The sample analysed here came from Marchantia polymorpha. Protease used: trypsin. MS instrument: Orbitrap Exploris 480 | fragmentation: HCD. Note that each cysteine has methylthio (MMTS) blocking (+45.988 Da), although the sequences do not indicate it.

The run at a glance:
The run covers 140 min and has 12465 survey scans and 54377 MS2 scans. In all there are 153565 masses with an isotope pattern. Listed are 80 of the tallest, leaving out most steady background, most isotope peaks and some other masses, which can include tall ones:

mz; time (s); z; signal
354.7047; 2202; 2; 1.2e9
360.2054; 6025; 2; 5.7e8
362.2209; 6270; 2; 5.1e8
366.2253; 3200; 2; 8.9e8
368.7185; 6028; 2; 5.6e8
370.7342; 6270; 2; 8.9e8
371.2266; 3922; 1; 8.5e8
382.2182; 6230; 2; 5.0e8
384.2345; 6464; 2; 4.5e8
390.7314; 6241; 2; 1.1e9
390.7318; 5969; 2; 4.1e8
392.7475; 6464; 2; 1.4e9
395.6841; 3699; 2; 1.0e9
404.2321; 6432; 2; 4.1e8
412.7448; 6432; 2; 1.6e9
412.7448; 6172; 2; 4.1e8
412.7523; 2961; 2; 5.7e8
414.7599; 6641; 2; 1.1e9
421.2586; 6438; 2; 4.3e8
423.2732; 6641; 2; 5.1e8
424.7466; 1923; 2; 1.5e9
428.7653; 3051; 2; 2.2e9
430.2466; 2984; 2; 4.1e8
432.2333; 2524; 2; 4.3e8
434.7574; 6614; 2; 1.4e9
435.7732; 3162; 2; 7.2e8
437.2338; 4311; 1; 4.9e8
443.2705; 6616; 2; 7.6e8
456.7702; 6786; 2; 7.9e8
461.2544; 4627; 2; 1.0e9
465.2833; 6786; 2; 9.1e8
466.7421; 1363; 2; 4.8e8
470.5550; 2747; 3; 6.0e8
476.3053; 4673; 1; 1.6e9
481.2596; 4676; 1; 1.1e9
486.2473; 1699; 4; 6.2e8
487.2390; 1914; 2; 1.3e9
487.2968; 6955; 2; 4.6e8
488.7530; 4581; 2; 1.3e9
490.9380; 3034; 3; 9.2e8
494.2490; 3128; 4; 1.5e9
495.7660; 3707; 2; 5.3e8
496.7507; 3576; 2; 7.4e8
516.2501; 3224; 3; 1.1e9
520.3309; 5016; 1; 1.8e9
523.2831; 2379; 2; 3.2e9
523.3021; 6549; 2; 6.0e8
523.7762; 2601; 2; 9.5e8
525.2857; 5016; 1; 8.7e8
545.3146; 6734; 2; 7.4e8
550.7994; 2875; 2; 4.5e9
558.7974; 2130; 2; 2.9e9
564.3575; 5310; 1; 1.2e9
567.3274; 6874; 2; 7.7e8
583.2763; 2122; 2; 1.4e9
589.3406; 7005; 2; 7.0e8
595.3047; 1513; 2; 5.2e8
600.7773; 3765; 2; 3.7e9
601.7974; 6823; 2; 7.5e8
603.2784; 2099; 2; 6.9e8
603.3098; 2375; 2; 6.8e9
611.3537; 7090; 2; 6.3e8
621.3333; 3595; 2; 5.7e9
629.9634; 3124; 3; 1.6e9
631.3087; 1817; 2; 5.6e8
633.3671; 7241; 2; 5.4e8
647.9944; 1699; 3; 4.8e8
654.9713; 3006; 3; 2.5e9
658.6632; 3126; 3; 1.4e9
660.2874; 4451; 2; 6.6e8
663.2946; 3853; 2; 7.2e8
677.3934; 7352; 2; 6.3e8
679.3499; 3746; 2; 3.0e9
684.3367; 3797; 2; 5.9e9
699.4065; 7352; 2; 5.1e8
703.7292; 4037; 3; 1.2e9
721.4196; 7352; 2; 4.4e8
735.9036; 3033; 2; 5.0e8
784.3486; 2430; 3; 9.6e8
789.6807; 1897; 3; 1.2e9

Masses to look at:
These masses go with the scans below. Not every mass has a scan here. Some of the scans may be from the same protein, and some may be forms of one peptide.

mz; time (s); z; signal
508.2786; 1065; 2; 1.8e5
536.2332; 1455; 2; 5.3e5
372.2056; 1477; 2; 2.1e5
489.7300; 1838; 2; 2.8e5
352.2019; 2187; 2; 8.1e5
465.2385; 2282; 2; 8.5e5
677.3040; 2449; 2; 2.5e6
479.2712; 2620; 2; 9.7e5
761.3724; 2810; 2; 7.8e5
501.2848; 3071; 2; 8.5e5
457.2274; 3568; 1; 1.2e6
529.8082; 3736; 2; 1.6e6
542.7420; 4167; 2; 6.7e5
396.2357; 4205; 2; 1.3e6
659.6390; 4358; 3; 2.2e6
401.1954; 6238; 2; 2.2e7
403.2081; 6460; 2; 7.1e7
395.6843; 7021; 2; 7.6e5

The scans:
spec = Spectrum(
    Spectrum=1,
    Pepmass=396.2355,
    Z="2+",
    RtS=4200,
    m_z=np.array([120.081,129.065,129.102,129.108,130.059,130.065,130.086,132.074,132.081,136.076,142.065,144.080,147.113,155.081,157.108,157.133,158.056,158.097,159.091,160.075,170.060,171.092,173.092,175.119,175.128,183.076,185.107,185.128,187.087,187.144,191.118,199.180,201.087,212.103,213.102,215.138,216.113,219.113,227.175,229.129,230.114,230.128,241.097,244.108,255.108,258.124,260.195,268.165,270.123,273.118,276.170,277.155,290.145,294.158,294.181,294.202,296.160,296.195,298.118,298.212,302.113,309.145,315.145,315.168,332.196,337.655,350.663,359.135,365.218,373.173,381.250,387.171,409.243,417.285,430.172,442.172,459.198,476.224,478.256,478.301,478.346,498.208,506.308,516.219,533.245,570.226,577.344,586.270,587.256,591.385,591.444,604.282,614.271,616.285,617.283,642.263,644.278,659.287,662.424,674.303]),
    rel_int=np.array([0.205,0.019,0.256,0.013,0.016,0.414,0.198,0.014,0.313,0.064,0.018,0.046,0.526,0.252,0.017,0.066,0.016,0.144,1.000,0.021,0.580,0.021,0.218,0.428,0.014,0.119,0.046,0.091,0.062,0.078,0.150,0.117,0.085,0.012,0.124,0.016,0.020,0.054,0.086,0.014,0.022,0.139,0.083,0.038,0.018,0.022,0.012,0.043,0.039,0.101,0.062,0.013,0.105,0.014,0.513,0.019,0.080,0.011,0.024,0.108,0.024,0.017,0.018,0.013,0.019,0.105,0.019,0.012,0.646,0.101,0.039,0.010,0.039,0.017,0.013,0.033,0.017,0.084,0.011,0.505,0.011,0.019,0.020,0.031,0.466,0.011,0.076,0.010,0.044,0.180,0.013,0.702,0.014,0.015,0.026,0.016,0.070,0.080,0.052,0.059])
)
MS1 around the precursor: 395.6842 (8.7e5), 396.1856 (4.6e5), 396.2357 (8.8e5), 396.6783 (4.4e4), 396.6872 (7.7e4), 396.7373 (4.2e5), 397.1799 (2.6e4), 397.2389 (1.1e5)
Likeliest peptide: EALLAFK
Posterior probability: 99%
Source protein: non-specific serine/threonine protein kinase (AXG93_163s1430, A0A176VCD3)
Explained peaks: {"147.11": "y1", "294.18": "y2", "365.22": "y3", "478.30": "y4", "591.39": "y5", "296.20": "y5++", "662.42": "y6", "201.09": "b2", "129.10": "y1-H2O", "130.09": "y1-NH3", "276.17": "y2-H2O", "277.16": "y2-NH3", "183.08": "b2-H2O", "296.16": "b3-H2O", "409.24": "b4-H2O", "173.09": "a2", "298.21": "int ALL", "332.20": "int LAF", "120.08": "immonium F"}

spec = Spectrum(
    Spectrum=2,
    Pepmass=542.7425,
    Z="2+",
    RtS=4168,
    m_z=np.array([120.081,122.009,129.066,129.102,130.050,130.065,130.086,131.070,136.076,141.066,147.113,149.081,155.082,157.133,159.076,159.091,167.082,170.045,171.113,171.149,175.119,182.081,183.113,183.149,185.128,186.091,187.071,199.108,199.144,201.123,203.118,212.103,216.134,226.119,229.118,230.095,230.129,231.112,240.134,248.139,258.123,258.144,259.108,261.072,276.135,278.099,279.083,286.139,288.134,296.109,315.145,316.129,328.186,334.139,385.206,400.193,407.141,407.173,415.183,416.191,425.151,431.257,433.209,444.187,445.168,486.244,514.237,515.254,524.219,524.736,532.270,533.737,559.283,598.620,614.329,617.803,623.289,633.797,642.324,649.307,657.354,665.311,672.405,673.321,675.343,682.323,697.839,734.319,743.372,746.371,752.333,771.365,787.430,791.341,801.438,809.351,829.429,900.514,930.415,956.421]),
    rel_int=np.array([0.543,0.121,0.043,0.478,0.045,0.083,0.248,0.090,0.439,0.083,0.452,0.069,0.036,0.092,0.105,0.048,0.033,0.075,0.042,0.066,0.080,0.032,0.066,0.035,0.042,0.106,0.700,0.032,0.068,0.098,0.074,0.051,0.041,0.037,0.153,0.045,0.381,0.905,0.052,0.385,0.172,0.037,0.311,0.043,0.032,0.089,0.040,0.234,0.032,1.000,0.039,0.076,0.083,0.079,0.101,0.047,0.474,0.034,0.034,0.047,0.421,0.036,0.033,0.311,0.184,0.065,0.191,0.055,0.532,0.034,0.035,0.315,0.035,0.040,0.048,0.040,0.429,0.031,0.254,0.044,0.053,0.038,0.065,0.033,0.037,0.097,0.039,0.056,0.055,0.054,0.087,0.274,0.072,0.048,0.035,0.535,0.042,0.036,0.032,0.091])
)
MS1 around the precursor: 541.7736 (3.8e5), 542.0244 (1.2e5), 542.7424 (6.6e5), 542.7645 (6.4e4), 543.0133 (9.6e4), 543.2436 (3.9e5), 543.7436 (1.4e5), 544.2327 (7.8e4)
Likeliest peptide: QFGEVVECK
Posterior probability: 99%
Source protein: RRM domain-containing protein (Mp_1g18780, A0AAF6ARN9)
Explained peaks: {"147.11": "y1", "296.11": "y2", "425.15": "y3", "524.22": "y4", "623.29": "y5", "752.33": "y6", "809.35": "y7", "956.42": "y8", "276.14": "b2", "129.10": "y1-H2O", "130.09": "y1-NH3", "278.10": "y2-H2O", "279.08": "y2-NH3", "407.14": "y3-H2O", "734.32": "y6-H2O", "791.34": "y7-H2O", "258.12": "b2-H2O", "259.11": "b2-NH3", "315.15": "b3-H2O", "316.13": "b3-NH3", "444.19": "b4-H2O", "445.17": "b4-NH3", "642.32": "b6-H2O", "771.37": "b7-H2O", "248.14": "a2", "533.74": "p-H2O++", "159.08": "int GE-CO", "171.15": "int VV-CO", "187.07": "int GE", "199.14": "int VV", "201.12": "int EV-CO", "229.12": "int EV", "286.14": "int GEV", "328.19": "int EVV", "334.14": "int FGE", "385.21": "int GEVV", "433.21": "int FGEV", "120.08": "immonium F"}

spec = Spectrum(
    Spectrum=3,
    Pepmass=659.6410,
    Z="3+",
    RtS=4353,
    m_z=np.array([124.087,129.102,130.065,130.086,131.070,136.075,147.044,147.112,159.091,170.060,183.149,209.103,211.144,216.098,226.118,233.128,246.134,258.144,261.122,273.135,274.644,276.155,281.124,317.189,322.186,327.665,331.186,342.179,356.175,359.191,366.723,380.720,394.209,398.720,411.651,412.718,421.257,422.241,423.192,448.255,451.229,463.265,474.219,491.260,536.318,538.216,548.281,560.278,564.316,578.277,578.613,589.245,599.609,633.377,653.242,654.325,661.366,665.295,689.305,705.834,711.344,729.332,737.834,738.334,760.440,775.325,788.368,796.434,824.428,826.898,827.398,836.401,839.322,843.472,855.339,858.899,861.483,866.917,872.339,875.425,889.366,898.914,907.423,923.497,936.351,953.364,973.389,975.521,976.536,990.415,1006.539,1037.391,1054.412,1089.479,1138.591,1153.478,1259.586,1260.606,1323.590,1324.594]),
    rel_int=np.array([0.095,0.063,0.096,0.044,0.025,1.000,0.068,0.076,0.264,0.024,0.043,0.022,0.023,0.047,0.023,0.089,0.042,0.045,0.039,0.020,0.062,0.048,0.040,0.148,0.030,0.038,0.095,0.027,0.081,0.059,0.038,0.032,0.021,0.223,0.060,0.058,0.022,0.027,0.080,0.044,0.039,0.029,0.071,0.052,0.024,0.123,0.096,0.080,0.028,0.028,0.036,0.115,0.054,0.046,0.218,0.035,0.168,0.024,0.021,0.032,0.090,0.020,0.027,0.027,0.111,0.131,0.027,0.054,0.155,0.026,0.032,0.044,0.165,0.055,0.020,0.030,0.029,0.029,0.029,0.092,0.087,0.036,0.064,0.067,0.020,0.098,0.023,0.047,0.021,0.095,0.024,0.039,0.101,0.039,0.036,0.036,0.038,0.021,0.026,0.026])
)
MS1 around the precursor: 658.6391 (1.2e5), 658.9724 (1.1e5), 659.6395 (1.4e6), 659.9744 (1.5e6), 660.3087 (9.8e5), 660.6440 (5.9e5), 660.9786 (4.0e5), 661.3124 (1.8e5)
Likeliest peptide: unknown

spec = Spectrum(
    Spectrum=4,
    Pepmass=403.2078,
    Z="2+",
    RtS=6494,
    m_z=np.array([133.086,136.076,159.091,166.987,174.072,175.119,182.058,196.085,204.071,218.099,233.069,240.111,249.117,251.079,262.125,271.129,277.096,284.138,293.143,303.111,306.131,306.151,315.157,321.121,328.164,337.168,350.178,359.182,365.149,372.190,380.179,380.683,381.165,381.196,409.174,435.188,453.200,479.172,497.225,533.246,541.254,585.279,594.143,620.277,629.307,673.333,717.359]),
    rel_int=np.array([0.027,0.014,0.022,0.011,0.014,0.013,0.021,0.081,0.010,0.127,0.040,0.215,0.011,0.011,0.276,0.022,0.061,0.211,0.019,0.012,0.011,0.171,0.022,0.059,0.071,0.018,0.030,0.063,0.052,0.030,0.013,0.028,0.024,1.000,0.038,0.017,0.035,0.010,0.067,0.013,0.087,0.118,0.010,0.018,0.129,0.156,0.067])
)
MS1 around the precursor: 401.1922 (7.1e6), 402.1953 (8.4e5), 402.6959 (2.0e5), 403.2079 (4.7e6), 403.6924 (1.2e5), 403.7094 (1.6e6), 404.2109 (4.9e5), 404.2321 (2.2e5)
Likeliest peptide: no reliable match

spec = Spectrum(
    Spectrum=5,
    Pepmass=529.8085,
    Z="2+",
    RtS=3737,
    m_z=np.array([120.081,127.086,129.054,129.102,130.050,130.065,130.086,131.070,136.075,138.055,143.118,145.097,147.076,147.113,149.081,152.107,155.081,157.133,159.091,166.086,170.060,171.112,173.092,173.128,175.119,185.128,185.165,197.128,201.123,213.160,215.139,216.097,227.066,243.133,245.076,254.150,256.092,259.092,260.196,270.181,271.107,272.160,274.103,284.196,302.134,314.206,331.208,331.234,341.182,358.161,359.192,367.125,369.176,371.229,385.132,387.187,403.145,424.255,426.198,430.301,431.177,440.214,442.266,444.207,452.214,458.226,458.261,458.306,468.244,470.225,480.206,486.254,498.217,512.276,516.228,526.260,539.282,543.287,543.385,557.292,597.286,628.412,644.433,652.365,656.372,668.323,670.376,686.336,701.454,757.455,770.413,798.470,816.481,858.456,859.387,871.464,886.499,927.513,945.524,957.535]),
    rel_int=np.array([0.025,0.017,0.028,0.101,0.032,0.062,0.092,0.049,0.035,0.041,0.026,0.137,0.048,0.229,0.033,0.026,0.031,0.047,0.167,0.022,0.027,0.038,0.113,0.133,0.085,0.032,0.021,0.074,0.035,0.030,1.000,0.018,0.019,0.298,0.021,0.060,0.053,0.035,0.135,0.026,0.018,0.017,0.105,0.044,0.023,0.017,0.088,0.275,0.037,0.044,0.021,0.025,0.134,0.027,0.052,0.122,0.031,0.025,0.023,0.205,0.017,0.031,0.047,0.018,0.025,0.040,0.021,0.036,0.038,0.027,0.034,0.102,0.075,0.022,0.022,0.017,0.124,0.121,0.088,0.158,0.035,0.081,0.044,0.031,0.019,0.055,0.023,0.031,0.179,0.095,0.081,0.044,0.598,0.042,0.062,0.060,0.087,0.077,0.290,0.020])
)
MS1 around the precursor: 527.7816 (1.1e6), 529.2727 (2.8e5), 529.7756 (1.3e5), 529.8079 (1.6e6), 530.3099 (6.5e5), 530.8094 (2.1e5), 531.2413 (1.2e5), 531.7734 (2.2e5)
Likeliest peptide: LEDGTIVAIK
Posterior probability: 99%
Source protein: non-specific serine/threonine protein kinase (AXG93_163s1430, A0A176VCD3)
Explained peaks: {"147.11": "y1", "260.20": "y2", "331.23": "y3", "430.30": "y4", "543.39": "y5", "644.43": "y6", "701.45": "y7", "816.48": "y8", "945.52": "y9", "243.13": "b2", "358.16": "b3", "516.23": "b5", "129.10": "y1-H2O", "130.09": "y1-NH3", "314.21": "y3-NH3", "798.47": "y8-H2O", "927.51": "y9-H2O", "498.22": "b5-H2O", "215.14": "a2", "143.12": "int VA-CO", "157.13": "int AI-CO", "171.11": "int VA", "185.13": "int AI", "185.17": "int IV-CO", "213.16": "int IV", "227.07": "int ED-H2O", "245.08": "int ED", "254.15": "int GTI-H2O", "256.09": "int DGT-H2O", "272.16": "int GTI", "274.10": "int DGT", "284.20": "int IVA", "371.23": "int GTIV", "387.19": "int DGTI", "403.15": "int EDGT"}

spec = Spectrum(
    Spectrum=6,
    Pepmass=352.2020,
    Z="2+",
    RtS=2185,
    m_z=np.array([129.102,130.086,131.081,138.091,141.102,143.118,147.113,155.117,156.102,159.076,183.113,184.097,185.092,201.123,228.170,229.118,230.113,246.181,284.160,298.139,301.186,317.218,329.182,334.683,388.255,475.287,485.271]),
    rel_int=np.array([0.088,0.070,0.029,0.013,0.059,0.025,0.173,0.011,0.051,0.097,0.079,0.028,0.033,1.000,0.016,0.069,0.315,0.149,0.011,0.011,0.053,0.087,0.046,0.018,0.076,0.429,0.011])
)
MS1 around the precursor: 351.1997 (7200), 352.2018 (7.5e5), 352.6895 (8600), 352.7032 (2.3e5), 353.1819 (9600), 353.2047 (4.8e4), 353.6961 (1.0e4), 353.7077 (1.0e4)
Likeliest peptide: DLSAAVK
Posterior probability: 99%
Source protein: Uncharacterized protein (AXG93_3384s1200, A0A176WHL7)
Explained peaks: {"147.11": "y1", "246.18": "y2", "317.22": "y3", "388.26": "y4", "475.29": "y5", "229.12": "b2", "129.10": "y1-H2O", "130.09": "y1-NH3", "228.17": "y2-H2O", "298.14": "b3-H2O", "201.12": "a2", "131.08": "int SA-CO", "159.08": "int SA", "230.11": "int SAA", "329.18": "int SAAV"}

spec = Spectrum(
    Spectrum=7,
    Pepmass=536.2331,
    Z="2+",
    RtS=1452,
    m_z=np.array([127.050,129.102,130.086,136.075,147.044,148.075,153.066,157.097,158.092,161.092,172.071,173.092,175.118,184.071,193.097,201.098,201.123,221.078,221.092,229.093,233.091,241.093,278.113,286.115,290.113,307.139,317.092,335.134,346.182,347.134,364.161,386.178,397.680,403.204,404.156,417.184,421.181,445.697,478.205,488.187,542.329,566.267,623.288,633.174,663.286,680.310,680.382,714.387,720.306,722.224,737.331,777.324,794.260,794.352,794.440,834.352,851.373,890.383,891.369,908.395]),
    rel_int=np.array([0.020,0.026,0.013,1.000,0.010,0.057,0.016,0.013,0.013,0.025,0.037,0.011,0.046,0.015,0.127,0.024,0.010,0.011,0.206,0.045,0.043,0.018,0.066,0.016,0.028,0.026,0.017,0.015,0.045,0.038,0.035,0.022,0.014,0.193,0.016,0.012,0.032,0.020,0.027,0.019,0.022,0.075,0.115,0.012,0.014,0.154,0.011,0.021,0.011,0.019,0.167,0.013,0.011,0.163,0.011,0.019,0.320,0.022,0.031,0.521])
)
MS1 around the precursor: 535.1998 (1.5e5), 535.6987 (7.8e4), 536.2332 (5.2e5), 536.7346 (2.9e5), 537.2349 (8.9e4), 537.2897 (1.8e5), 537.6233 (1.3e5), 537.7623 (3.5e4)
Likeliest peptide: YGGGGGGYGGNR
Posterior probability: 99%
Source protein: RRM domain-containing protein (Mp_1g18780, A0AAF6ARN9)
Explained peaks: {"175.12": "y1", "346.18": "y3", "403.20": "y4", "566.27": "y5", "623.29": "y6", "680.31": "y7", "737.33": "y8", "794.35": "y9", "397.68": "y9++", "851.37": "y10", "908.40": "y11", "221.09": "b2", "278.11": "b3", "335.13": "b4", "158.09": "y1-NH3", "386.18": "y4-NH3", "663.29": "y7-NH3", "720.31": "y8-NH3", "777.32": "y9-NH3", "834.35": "y10-NH3", "891.37": "y11-NH3", "488.19": "b7-H2O", "193.10": "a2", "307.14": "a4", "172.07": "int GN", "229.09": "int GGN", "136.08": "immonium Y"}

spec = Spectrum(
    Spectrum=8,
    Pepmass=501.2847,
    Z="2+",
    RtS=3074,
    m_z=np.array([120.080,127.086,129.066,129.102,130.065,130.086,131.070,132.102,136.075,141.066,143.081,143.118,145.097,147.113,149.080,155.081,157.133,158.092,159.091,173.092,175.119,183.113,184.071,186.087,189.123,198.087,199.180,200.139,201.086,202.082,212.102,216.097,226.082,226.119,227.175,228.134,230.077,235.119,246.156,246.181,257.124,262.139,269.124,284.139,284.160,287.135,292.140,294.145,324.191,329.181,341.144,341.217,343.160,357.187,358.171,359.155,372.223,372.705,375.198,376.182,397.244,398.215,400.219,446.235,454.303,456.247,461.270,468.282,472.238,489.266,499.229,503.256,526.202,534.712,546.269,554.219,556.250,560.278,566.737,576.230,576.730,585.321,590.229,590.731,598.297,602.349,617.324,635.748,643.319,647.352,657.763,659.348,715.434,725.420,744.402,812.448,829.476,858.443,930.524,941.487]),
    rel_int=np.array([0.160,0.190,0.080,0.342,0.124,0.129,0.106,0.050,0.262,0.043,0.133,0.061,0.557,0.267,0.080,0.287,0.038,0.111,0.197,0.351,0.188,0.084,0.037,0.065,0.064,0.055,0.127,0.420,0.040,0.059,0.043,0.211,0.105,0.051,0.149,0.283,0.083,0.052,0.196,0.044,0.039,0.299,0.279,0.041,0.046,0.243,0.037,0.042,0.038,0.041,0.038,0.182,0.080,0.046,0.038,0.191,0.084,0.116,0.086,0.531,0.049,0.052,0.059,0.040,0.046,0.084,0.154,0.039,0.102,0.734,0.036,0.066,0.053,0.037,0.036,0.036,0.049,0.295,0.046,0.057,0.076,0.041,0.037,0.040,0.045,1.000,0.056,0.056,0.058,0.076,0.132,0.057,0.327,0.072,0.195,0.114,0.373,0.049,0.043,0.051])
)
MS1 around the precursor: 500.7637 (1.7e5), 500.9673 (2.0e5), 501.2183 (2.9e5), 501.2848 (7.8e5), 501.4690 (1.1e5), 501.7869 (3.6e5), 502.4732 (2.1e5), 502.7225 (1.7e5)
Likeliest peptide: ATNILLNDK
Posterior probability: 99%
Source protein: non-specific serine/threonine protein kinase (AXG93_163s1430, A0A176VCD3)
Explained peaks: {"147.11": "y1", "262.14": "y2", "376.18": "y3", "489.27": "y4", "602.35": "y5", "715.43": "y6", "829.48": "y7", "930.52": "y8", "173.09": "b2", "287.14": "b3", "400.22": "b4", "129.10": "y1-H2O", "130.09": "y1-NH3", "358.17": "y3-H2O", "359.16": "y3-NH3", "472.24": "y4-NH3", "585.32": "y5-NH3", "812.45": "y7-NH3", "155.08": "b2-H2O", "269.12": "b3-H2O", "145.10": "a2", "372.22": "a4", "198.09": "int TN-H2O", "199.18": "int IL-CO", "200.14": "int NI-CO", "202.08": "int ND-CO", "216.10": "int TN", "227.18": "int IL", "228.13": "int NI", "230.08": "int ND", "329.18": "int TNI", "341.22": "int NIL", "343.16": "int LND", "454.30": "int NILL", "456.25": "int LLND"}

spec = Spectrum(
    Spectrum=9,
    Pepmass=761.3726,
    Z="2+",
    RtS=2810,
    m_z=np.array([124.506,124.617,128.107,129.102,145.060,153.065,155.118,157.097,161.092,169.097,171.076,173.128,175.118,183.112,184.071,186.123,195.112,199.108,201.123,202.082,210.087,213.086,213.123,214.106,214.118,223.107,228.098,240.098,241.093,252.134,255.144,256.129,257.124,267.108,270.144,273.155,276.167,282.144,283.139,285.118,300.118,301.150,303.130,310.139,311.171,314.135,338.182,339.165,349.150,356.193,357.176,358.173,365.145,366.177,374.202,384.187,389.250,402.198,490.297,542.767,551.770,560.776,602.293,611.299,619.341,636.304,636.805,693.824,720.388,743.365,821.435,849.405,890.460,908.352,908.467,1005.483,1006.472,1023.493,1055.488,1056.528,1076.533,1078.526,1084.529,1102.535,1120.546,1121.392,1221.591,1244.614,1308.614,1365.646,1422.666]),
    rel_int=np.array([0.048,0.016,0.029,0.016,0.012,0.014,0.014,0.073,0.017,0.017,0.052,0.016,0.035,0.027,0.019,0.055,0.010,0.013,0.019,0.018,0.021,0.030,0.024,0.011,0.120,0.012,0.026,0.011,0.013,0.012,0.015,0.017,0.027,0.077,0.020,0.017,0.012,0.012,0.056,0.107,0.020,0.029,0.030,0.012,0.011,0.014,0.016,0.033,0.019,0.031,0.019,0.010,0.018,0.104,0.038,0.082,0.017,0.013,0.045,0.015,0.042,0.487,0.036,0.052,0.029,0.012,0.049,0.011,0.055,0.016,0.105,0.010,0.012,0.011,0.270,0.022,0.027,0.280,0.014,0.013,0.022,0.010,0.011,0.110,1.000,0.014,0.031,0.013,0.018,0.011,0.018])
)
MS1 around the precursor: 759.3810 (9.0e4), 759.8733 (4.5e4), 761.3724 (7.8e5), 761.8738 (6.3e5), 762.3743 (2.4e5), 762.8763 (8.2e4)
Likeliest peptide: VGGSTPN[Deamidated]STTETLTR
Posterior probability: 99%
Source protein: Uncharacterized protein (AXG93_4751s1330, A0A176VHF4)
Explained peaks: {"175.12": "y1", "276.17": "y2", "389.25": "y3", "490.30": "y4", "619.34": "y5", "720.39": "y6", "821.44": "y7", "908.47": "y8", "1023.49": "y9", "1120.55": "y10", "560.78": "y10++", "1221.59": "y11", "611.30": "y11++", "1308.61": "y12", "1365.65": "y13", "1422.67": "y14", "157.10": "b2", "214.12": "b3", "301.15": "b4", "402.20": "b5", "890.46": "y8-H2O", "1005.48": "y9-H2O", "1006.47": "y9-NH3", "1102.54": "y10-H2O", "551.77": "y10-H2O++", "602.29": "y11-H2O++", "283.14": "b4-H2O", "384.19": "b5-H2O", "129.10": "a2", "186.12": "a3", "273.16": "a4", "374.20": "a5", "145.06": "int GS", "184.07": "int GGS-H2O", "199.11": "int TP", "202.08": "int GGS", "213.09": "int PN[Deamidated]", "300.12": "int PN[Deamidated]S", "303.13": "int GGST", "314.14": "int TPN[Deamidated]"}

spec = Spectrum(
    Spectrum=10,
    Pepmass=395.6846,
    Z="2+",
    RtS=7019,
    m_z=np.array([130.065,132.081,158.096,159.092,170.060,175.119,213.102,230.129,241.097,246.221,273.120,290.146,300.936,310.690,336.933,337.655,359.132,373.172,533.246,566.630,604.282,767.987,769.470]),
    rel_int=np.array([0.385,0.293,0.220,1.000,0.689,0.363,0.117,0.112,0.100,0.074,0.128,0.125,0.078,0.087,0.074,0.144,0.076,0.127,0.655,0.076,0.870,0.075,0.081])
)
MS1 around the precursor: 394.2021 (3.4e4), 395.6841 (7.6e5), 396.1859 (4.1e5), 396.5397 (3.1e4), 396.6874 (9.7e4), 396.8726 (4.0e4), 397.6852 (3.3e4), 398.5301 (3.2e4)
Likeliest peptide: unknown

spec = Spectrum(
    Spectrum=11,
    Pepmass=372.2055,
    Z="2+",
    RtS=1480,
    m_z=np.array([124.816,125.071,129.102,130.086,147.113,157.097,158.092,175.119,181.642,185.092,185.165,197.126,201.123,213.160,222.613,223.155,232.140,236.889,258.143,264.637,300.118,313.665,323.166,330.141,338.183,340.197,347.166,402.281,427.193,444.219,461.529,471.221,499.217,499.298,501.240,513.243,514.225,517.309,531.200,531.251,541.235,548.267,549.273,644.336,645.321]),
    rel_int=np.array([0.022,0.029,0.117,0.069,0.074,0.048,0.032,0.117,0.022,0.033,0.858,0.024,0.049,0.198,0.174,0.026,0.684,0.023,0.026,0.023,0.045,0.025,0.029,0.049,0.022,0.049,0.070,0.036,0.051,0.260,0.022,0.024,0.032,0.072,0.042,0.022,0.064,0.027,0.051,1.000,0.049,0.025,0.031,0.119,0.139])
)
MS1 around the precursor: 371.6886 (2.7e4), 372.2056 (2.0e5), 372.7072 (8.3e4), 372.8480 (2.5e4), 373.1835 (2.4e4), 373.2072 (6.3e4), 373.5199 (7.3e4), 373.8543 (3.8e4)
Likeliest peptide: VISPDGR
Posterior probability: 98%
Source protein: Uncharacterized protein (AXG93_4751s1330, A0A176VHF4)
Explained peaks: {"175.12": "y1", "232.14": "y2", "347.17": "y3", "444.22": "y4", "222.61": "y4++", "531.25": "y5", "644.34": "y6", "213.16": "b2", "158.09": "y1-NH3", "330.14": "y3-NH3", "427.19": "y4-NH3", "513.24": "y5-H2O", "514.23": "y5-NH3", "313.67": "y6-H2O++", "185.17": "a2", "157.10": "int SP-CO", "185.09": "int SP", "201.12": "int IS", "300.12": "int SPD"}

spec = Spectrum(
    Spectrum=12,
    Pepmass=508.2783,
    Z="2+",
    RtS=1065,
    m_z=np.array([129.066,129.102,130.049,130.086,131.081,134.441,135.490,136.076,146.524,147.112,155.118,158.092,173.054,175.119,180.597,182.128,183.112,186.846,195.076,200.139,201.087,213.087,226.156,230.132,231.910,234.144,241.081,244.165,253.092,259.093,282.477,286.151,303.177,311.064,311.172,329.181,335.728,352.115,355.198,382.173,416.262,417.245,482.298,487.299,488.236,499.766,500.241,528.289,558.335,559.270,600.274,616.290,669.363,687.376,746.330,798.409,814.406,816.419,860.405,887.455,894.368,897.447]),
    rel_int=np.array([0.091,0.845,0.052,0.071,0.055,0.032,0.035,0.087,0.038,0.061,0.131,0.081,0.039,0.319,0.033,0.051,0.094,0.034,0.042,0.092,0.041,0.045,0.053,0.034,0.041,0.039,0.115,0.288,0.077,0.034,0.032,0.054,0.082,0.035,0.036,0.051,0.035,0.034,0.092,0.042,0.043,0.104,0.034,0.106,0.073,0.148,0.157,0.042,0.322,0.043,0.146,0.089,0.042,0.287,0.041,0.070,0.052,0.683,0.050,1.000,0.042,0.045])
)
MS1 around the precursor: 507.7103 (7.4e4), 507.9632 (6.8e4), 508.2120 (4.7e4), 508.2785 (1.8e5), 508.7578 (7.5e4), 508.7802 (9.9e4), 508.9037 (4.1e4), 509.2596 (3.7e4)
Likeliest peptide: KAEEAALQR
Posterior probability: 99%
Source protein: non-specific serine/threonine protein kinase (AXG93_163s1430, A0A176VCD3)
Explained peaks: {"175.12": "y1", "303.18": "y2", "416.26": "y3", "487.30": "y4", "558.34": "y5", "687.38": "y6", "816.42": "y7", "887.46": "y8", "200.14": "b2", "329.18": "b3", "158.09": "y1-NH3", "286.15": "y2-NH3", "669.36": "y6-H2O", "798.41": "y7-H2O", "182.13": "b2-H2O", "183.11": "b2-NH3", "311.17": "b3-H2O", "499.77": "p-NH3++", "201.09": "int AE", "241.08": "int EE-H2O", "259.09": "int EE"}

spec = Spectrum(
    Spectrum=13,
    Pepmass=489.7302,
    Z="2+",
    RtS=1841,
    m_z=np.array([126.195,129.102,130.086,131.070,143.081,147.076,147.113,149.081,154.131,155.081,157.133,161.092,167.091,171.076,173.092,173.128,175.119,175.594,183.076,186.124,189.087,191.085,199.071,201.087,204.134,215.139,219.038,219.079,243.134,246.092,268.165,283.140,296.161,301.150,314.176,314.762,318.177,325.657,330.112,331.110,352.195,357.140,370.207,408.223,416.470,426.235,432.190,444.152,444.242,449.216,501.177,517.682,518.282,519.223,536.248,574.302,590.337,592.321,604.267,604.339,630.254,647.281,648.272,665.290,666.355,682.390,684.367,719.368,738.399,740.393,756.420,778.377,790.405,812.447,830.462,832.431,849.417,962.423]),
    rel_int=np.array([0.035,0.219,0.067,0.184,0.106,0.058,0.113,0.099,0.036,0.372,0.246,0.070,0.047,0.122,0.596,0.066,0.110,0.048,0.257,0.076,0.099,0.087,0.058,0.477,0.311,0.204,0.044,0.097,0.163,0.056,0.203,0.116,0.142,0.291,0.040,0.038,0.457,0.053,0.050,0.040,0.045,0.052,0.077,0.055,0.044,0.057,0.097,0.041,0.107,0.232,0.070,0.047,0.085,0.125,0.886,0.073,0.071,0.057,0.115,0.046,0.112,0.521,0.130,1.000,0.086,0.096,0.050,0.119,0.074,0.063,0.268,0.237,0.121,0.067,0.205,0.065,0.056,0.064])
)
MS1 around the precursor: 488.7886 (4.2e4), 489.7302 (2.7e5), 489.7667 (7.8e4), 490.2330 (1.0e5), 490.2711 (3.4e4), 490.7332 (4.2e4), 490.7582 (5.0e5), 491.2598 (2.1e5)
Likeliest peptide: EAIESMNGK
Posterior probability: 99%
Source protein: RRM domain-containing protein (Mp_1g18780, A0AAF6ARN9)
Explained peaks: {"147.11": "y1", "204.13": "y2", "318.18": "y3", "449.22": "y4", "536.25": "y5", "665.29": "y6", "778.38": "y7", "849.42": "y8", "201.09": "b2", "129.10": "y1-H2O", "130.09": "y1-NH3", "186.12": "y2-H2O", "301.15": "y3-NH3", "432.19": "y4-NH3", "519.22": "y5-NH3", "647.28": "y6-H2O", "648.27": "y6-NH3", "183.08": "b2-H2O", "296.16": "b3-H2O", "173.09": "a2", "191.09": "int SM-CO", "215.14": "int IE-CO", "219.08": "int SM", "243.13": "int IE", "246.09": "int MN"}

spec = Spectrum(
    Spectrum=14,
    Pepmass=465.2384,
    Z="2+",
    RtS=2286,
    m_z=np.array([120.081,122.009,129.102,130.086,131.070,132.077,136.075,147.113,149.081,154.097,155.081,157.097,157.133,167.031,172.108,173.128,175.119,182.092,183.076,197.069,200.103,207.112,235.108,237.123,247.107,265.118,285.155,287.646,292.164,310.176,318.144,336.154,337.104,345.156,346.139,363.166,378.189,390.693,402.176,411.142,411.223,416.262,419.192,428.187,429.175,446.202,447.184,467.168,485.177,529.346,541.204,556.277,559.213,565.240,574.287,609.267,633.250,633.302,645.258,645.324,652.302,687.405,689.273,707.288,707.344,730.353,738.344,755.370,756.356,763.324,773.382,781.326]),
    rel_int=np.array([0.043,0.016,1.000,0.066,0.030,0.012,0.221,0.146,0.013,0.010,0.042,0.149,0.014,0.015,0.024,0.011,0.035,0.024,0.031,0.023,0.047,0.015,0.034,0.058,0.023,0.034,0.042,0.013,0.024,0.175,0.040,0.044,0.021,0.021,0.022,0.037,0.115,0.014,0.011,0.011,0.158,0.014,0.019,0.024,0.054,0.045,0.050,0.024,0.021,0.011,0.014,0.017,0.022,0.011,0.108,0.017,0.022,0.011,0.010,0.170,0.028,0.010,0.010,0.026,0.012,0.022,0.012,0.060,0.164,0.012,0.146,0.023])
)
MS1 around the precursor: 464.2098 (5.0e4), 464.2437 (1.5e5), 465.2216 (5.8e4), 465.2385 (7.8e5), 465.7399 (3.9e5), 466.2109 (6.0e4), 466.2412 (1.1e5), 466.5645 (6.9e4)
Likeliest peptide: GVQAYTYK
Posterior probability: 99%
Source protein: non-specific serine/threonine protein kinase (AXG93_163s1430, A0A176VCD3)
Explained peaks: {"147.11": "y1", "310.18": "y2", "411.22": "y3", "574.29": "y4", "287.65": "y4++", "645.32": "y5", "773.38": "y6", "157.10": "b2", "285.16": "b3", "130.09": "y1-NH3", "292.16": "y2-H2O", "556.28": "y4-H2O", "755.37": "y6-H2O", "756.36": "y6-NH3", "378.19": "y6-H2O++", "129.10": "a2", "172.11": "int QA-CO", "200.10": "int QA", "207.11": "int AY-CO", "235.11": "int AY", "237.12": "int YT-CO", "247.11": "int YT-H2O", "265.12": "int YT", "318.14": "int AYT-H2O", "336.15": "int AYT", "363.17": "int QAY", "136.08": "immonium Y"}

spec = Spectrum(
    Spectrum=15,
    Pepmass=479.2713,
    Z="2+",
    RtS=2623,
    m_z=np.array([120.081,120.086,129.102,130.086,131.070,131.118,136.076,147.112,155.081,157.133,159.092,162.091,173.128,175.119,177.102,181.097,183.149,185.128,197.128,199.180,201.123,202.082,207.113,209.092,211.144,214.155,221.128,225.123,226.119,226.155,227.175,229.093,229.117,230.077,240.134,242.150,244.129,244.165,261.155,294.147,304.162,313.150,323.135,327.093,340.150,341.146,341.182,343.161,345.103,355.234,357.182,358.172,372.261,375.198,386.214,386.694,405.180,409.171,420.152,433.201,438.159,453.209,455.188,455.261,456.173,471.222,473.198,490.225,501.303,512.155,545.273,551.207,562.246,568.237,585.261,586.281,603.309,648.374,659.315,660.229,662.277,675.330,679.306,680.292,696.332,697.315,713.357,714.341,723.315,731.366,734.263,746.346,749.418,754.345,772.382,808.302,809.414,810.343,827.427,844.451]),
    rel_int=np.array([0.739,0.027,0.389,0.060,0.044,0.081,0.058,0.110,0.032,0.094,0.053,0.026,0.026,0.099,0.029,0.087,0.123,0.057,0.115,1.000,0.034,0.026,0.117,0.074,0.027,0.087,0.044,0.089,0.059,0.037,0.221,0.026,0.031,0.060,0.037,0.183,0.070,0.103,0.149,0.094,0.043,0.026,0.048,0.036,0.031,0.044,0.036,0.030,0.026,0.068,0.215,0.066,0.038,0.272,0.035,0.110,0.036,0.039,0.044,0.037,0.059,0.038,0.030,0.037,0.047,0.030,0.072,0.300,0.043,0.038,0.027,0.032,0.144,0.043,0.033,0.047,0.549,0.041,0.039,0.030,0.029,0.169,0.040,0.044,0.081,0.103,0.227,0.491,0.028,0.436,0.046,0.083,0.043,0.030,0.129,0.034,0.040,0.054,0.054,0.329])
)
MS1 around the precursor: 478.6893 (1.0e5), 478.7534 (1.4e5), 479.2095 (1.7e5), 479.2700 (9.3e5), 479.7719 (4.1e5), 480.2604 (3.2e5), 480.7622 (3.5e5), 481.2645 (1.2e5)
Likeliest peptide: ILQLDNNK
Posterior probability: 99%
Source protein: non-specific serine/threonine protein kinase (AXG93_163s1430, A0A176VCD3)
Explained peaks: {"147.11": "y1", "261.16": "y2", "375.20": "y3", "490.23": "y4", "603.31": "y5", "731.37": "y6", "844.45": "y7", "227.18": "b2", "355.23": "b3", "129.10": "y1-H2O", "130.09": "y1-NH3", "244.13": "y2-NH3", "358.17": "y3-NH3", "473.20": "y4-NH3", "586.28": "y5-NH3", "713.36": "y6-H2O", "714.34": "y6-NH3", "357.18": "y6-H2O++", "827.43": "y7-NH3", "199.18": "a2", "201.12": "int LD-CO", "202.08": "int DN-CO", "214.16": "int LQ-CO", "229.09": "int NN", "229.12": "int LD", "230.08": "int DN", "242.15": "int LQ", "343.16": "int LDN", "471.22": "int QLDN"}

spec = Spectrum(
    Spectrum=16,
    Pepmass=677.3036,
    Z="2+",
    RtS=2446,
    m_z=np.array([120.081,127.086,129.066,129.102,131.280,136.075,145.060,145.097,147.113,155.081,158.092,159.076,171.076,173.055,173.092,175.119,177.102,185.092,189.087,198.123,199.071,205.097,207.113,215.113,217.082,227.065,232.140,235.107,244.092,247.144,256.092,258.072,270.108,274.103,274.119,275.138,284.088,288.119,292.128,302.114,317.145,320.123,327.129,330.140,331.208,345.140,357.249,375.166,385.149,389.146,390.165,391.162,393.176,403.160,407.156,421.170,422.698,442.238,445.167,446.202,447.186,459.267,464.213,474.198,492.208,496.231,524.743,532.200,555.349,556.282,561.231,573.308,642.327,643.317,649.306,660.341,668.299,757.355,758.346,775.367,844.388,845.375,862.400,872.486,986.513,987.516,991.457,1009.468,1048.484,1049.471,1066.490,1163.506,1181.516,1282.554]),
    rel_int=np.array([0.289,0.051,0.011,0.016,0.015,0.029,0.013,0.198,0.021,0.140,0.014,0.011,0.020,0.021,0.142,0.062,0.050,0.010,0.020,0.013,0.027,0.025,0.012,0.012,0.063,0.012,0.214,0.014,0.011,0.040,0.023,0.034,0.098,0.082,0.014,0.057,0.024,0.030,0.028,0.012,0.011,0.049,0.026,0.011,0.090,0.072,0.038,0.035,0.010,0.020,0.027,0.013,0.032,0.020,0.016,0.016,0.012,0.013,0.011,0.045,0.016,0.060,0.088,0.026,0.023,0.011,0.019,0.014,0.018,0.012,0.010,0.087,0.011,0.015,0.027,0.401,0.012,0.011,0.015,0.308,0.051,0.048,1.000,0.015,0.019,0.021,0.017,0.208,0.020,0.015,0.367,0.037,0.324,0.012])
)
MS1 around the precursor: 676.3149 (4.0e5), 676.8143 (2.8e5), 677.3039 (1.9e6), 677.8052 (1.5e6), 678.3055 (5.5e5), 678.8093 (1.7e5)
Likeliest peptide: ATDGFSDSNQVGR
Posterior probability: 99%
Source protein: non-specific serine/threonine protein kinase (AXG93_163s1430, A0A176VCD3)
Explained peaks: {"175.12": "y1", "232.14": "y2", "331.21": "y3", "459.27": "y4", "573.31": "y5", "660.34": "y6", "775.37": "y7", "862.40": "y8", "1009.47": "y9", "1066.49": "y10", "1181.52": "y11", "1282.55": "y12", "173.09": "b2", "288.12": "b3", "345.14": "b4", "492.21": "b5", "158.09": "y1-NH3", "215.11": "y2-NH3", "442.24": "y4-NH3", "556.28": "y5-NH3", "642.33": "y6-H2O", "643.32": "y6-NH3", "757.36": "y7-H2O", "758.35": "y7-NH3", "844.39": "y8-H2O", "845.38": "y8-NH3", "422.70": "y8-H2O++", "991.46": "y9-H2O", "496.23": "y9-H2O++", "1048.48": "y10-H2O", "1049.47": "y10-NH3", "524.74": "y10-H2O++", "1163.51": "y11-H2O", "155.08": "b2-H2O", "270.11": "b3-H2O", "327.13": "b4-H2O", "474.20": "b5-H2O", "561.23": "b6-H2O", "145.10": "a2", "317.15": "a4", "464.21": "a5", "668.30": "p-H2O++", "145.06": "int DG-CO", "173.06": "int DG", "177.10": "int GF-CO", "189.09": "int TD-CO", "199.07": "int TD-H2O", "205.10": "int GF", "207.11": "int FS-CO", "217.08": "int TD", "235.11": "int FS", "256.09": "int TDG-H2O", "274.10": "int TDG", "274.12": "int GFS-H2O", "292.13": "int GFS", "320.12": "int DGF", "330.14": "int SNQ", "407.16": "int DGFS", "421.17": "int TDGF", "445.17": "int DSNQ", "120.08": "immonium F"}

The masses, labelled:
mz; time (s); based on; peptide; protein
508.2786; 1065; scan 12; KAEEAALQR; non-specific serine/threonine protein kinase (A0A176VCD3)
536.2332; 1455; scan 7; YGGGGGGYGGNR; RRM domain-containing protein (A0AAF6ARN9)
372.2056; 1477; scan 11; VISPDGR; Uncharacterized protein (A0A176VHF4)
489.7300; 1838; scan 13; EAIESMNGK; RRM domain-containing protein (A0AAF6ARN9)
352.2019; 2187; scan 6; DLSAAVK; Uncharacterized protein (A0A176WHL7)
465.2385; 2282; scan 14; GVQAYTYK; non-specific serine/threonine protein kinase (A0A176VCD3)
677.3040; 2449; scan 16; ATDGFSDSNQVGR; non-specific serine/threonine protein kinase (A0A176VCD3)
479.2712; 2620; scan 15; ILQLDNNK; non-specific serine/threonine protein kinase (A0A176VCD3)
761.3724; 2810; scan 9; VGGSTPN[Deamidated]STTETLTR; Uncharacterized protein (A0A176VHF4)
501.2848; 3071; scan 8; ATNILLNDK; non-specific serine/threonine protein kinase (A0A176VCD3)
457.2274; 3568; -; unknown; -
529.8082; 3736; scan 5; LEDGTIVAIK; non-specific serine/threonine protein kinase (A0A176VCD3)
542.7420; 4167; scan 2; QFGEVVECK; RRM domain-containing protein (A0AAF6ARN9)
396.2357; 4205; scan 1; EALLAFK; non-specific serine/threonine protein kinase (A0A176VCD3)
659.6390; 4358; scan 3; unknown; -
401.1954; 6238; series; likely an ethoxylated polymer, in a series with steps of C2H4O; -
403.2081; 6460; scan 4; likely an ethoxylated polymer, in a series with steps of C2H4O; -
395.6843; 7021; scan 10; unknown; -

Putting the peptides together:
- Scans 1, 5, 8, 12, 14, 15 and 16: 7 peptides of non-specific serine/threonine protein kinase (AXG93_163s1430, A0A176VCD3). These scans cover residues 40-46, 237-244, 564-571, 576-588, 599-617 and 707-715 of its 925 residues.
- Scans 2, 7 and 13: 3 peptides of RRM domain-containing protein (Mp_1g18780, A0AAF6ARN9). These scans cover residues 34-42, 68-76 and 118-129 of its 193 residues.
- Scans 9 and 11: 2 peptides of Uncharacterized protein (AXG93_4751s1330, A0A176VHF4). These scans cover residues 29-50 of its 1469 residues.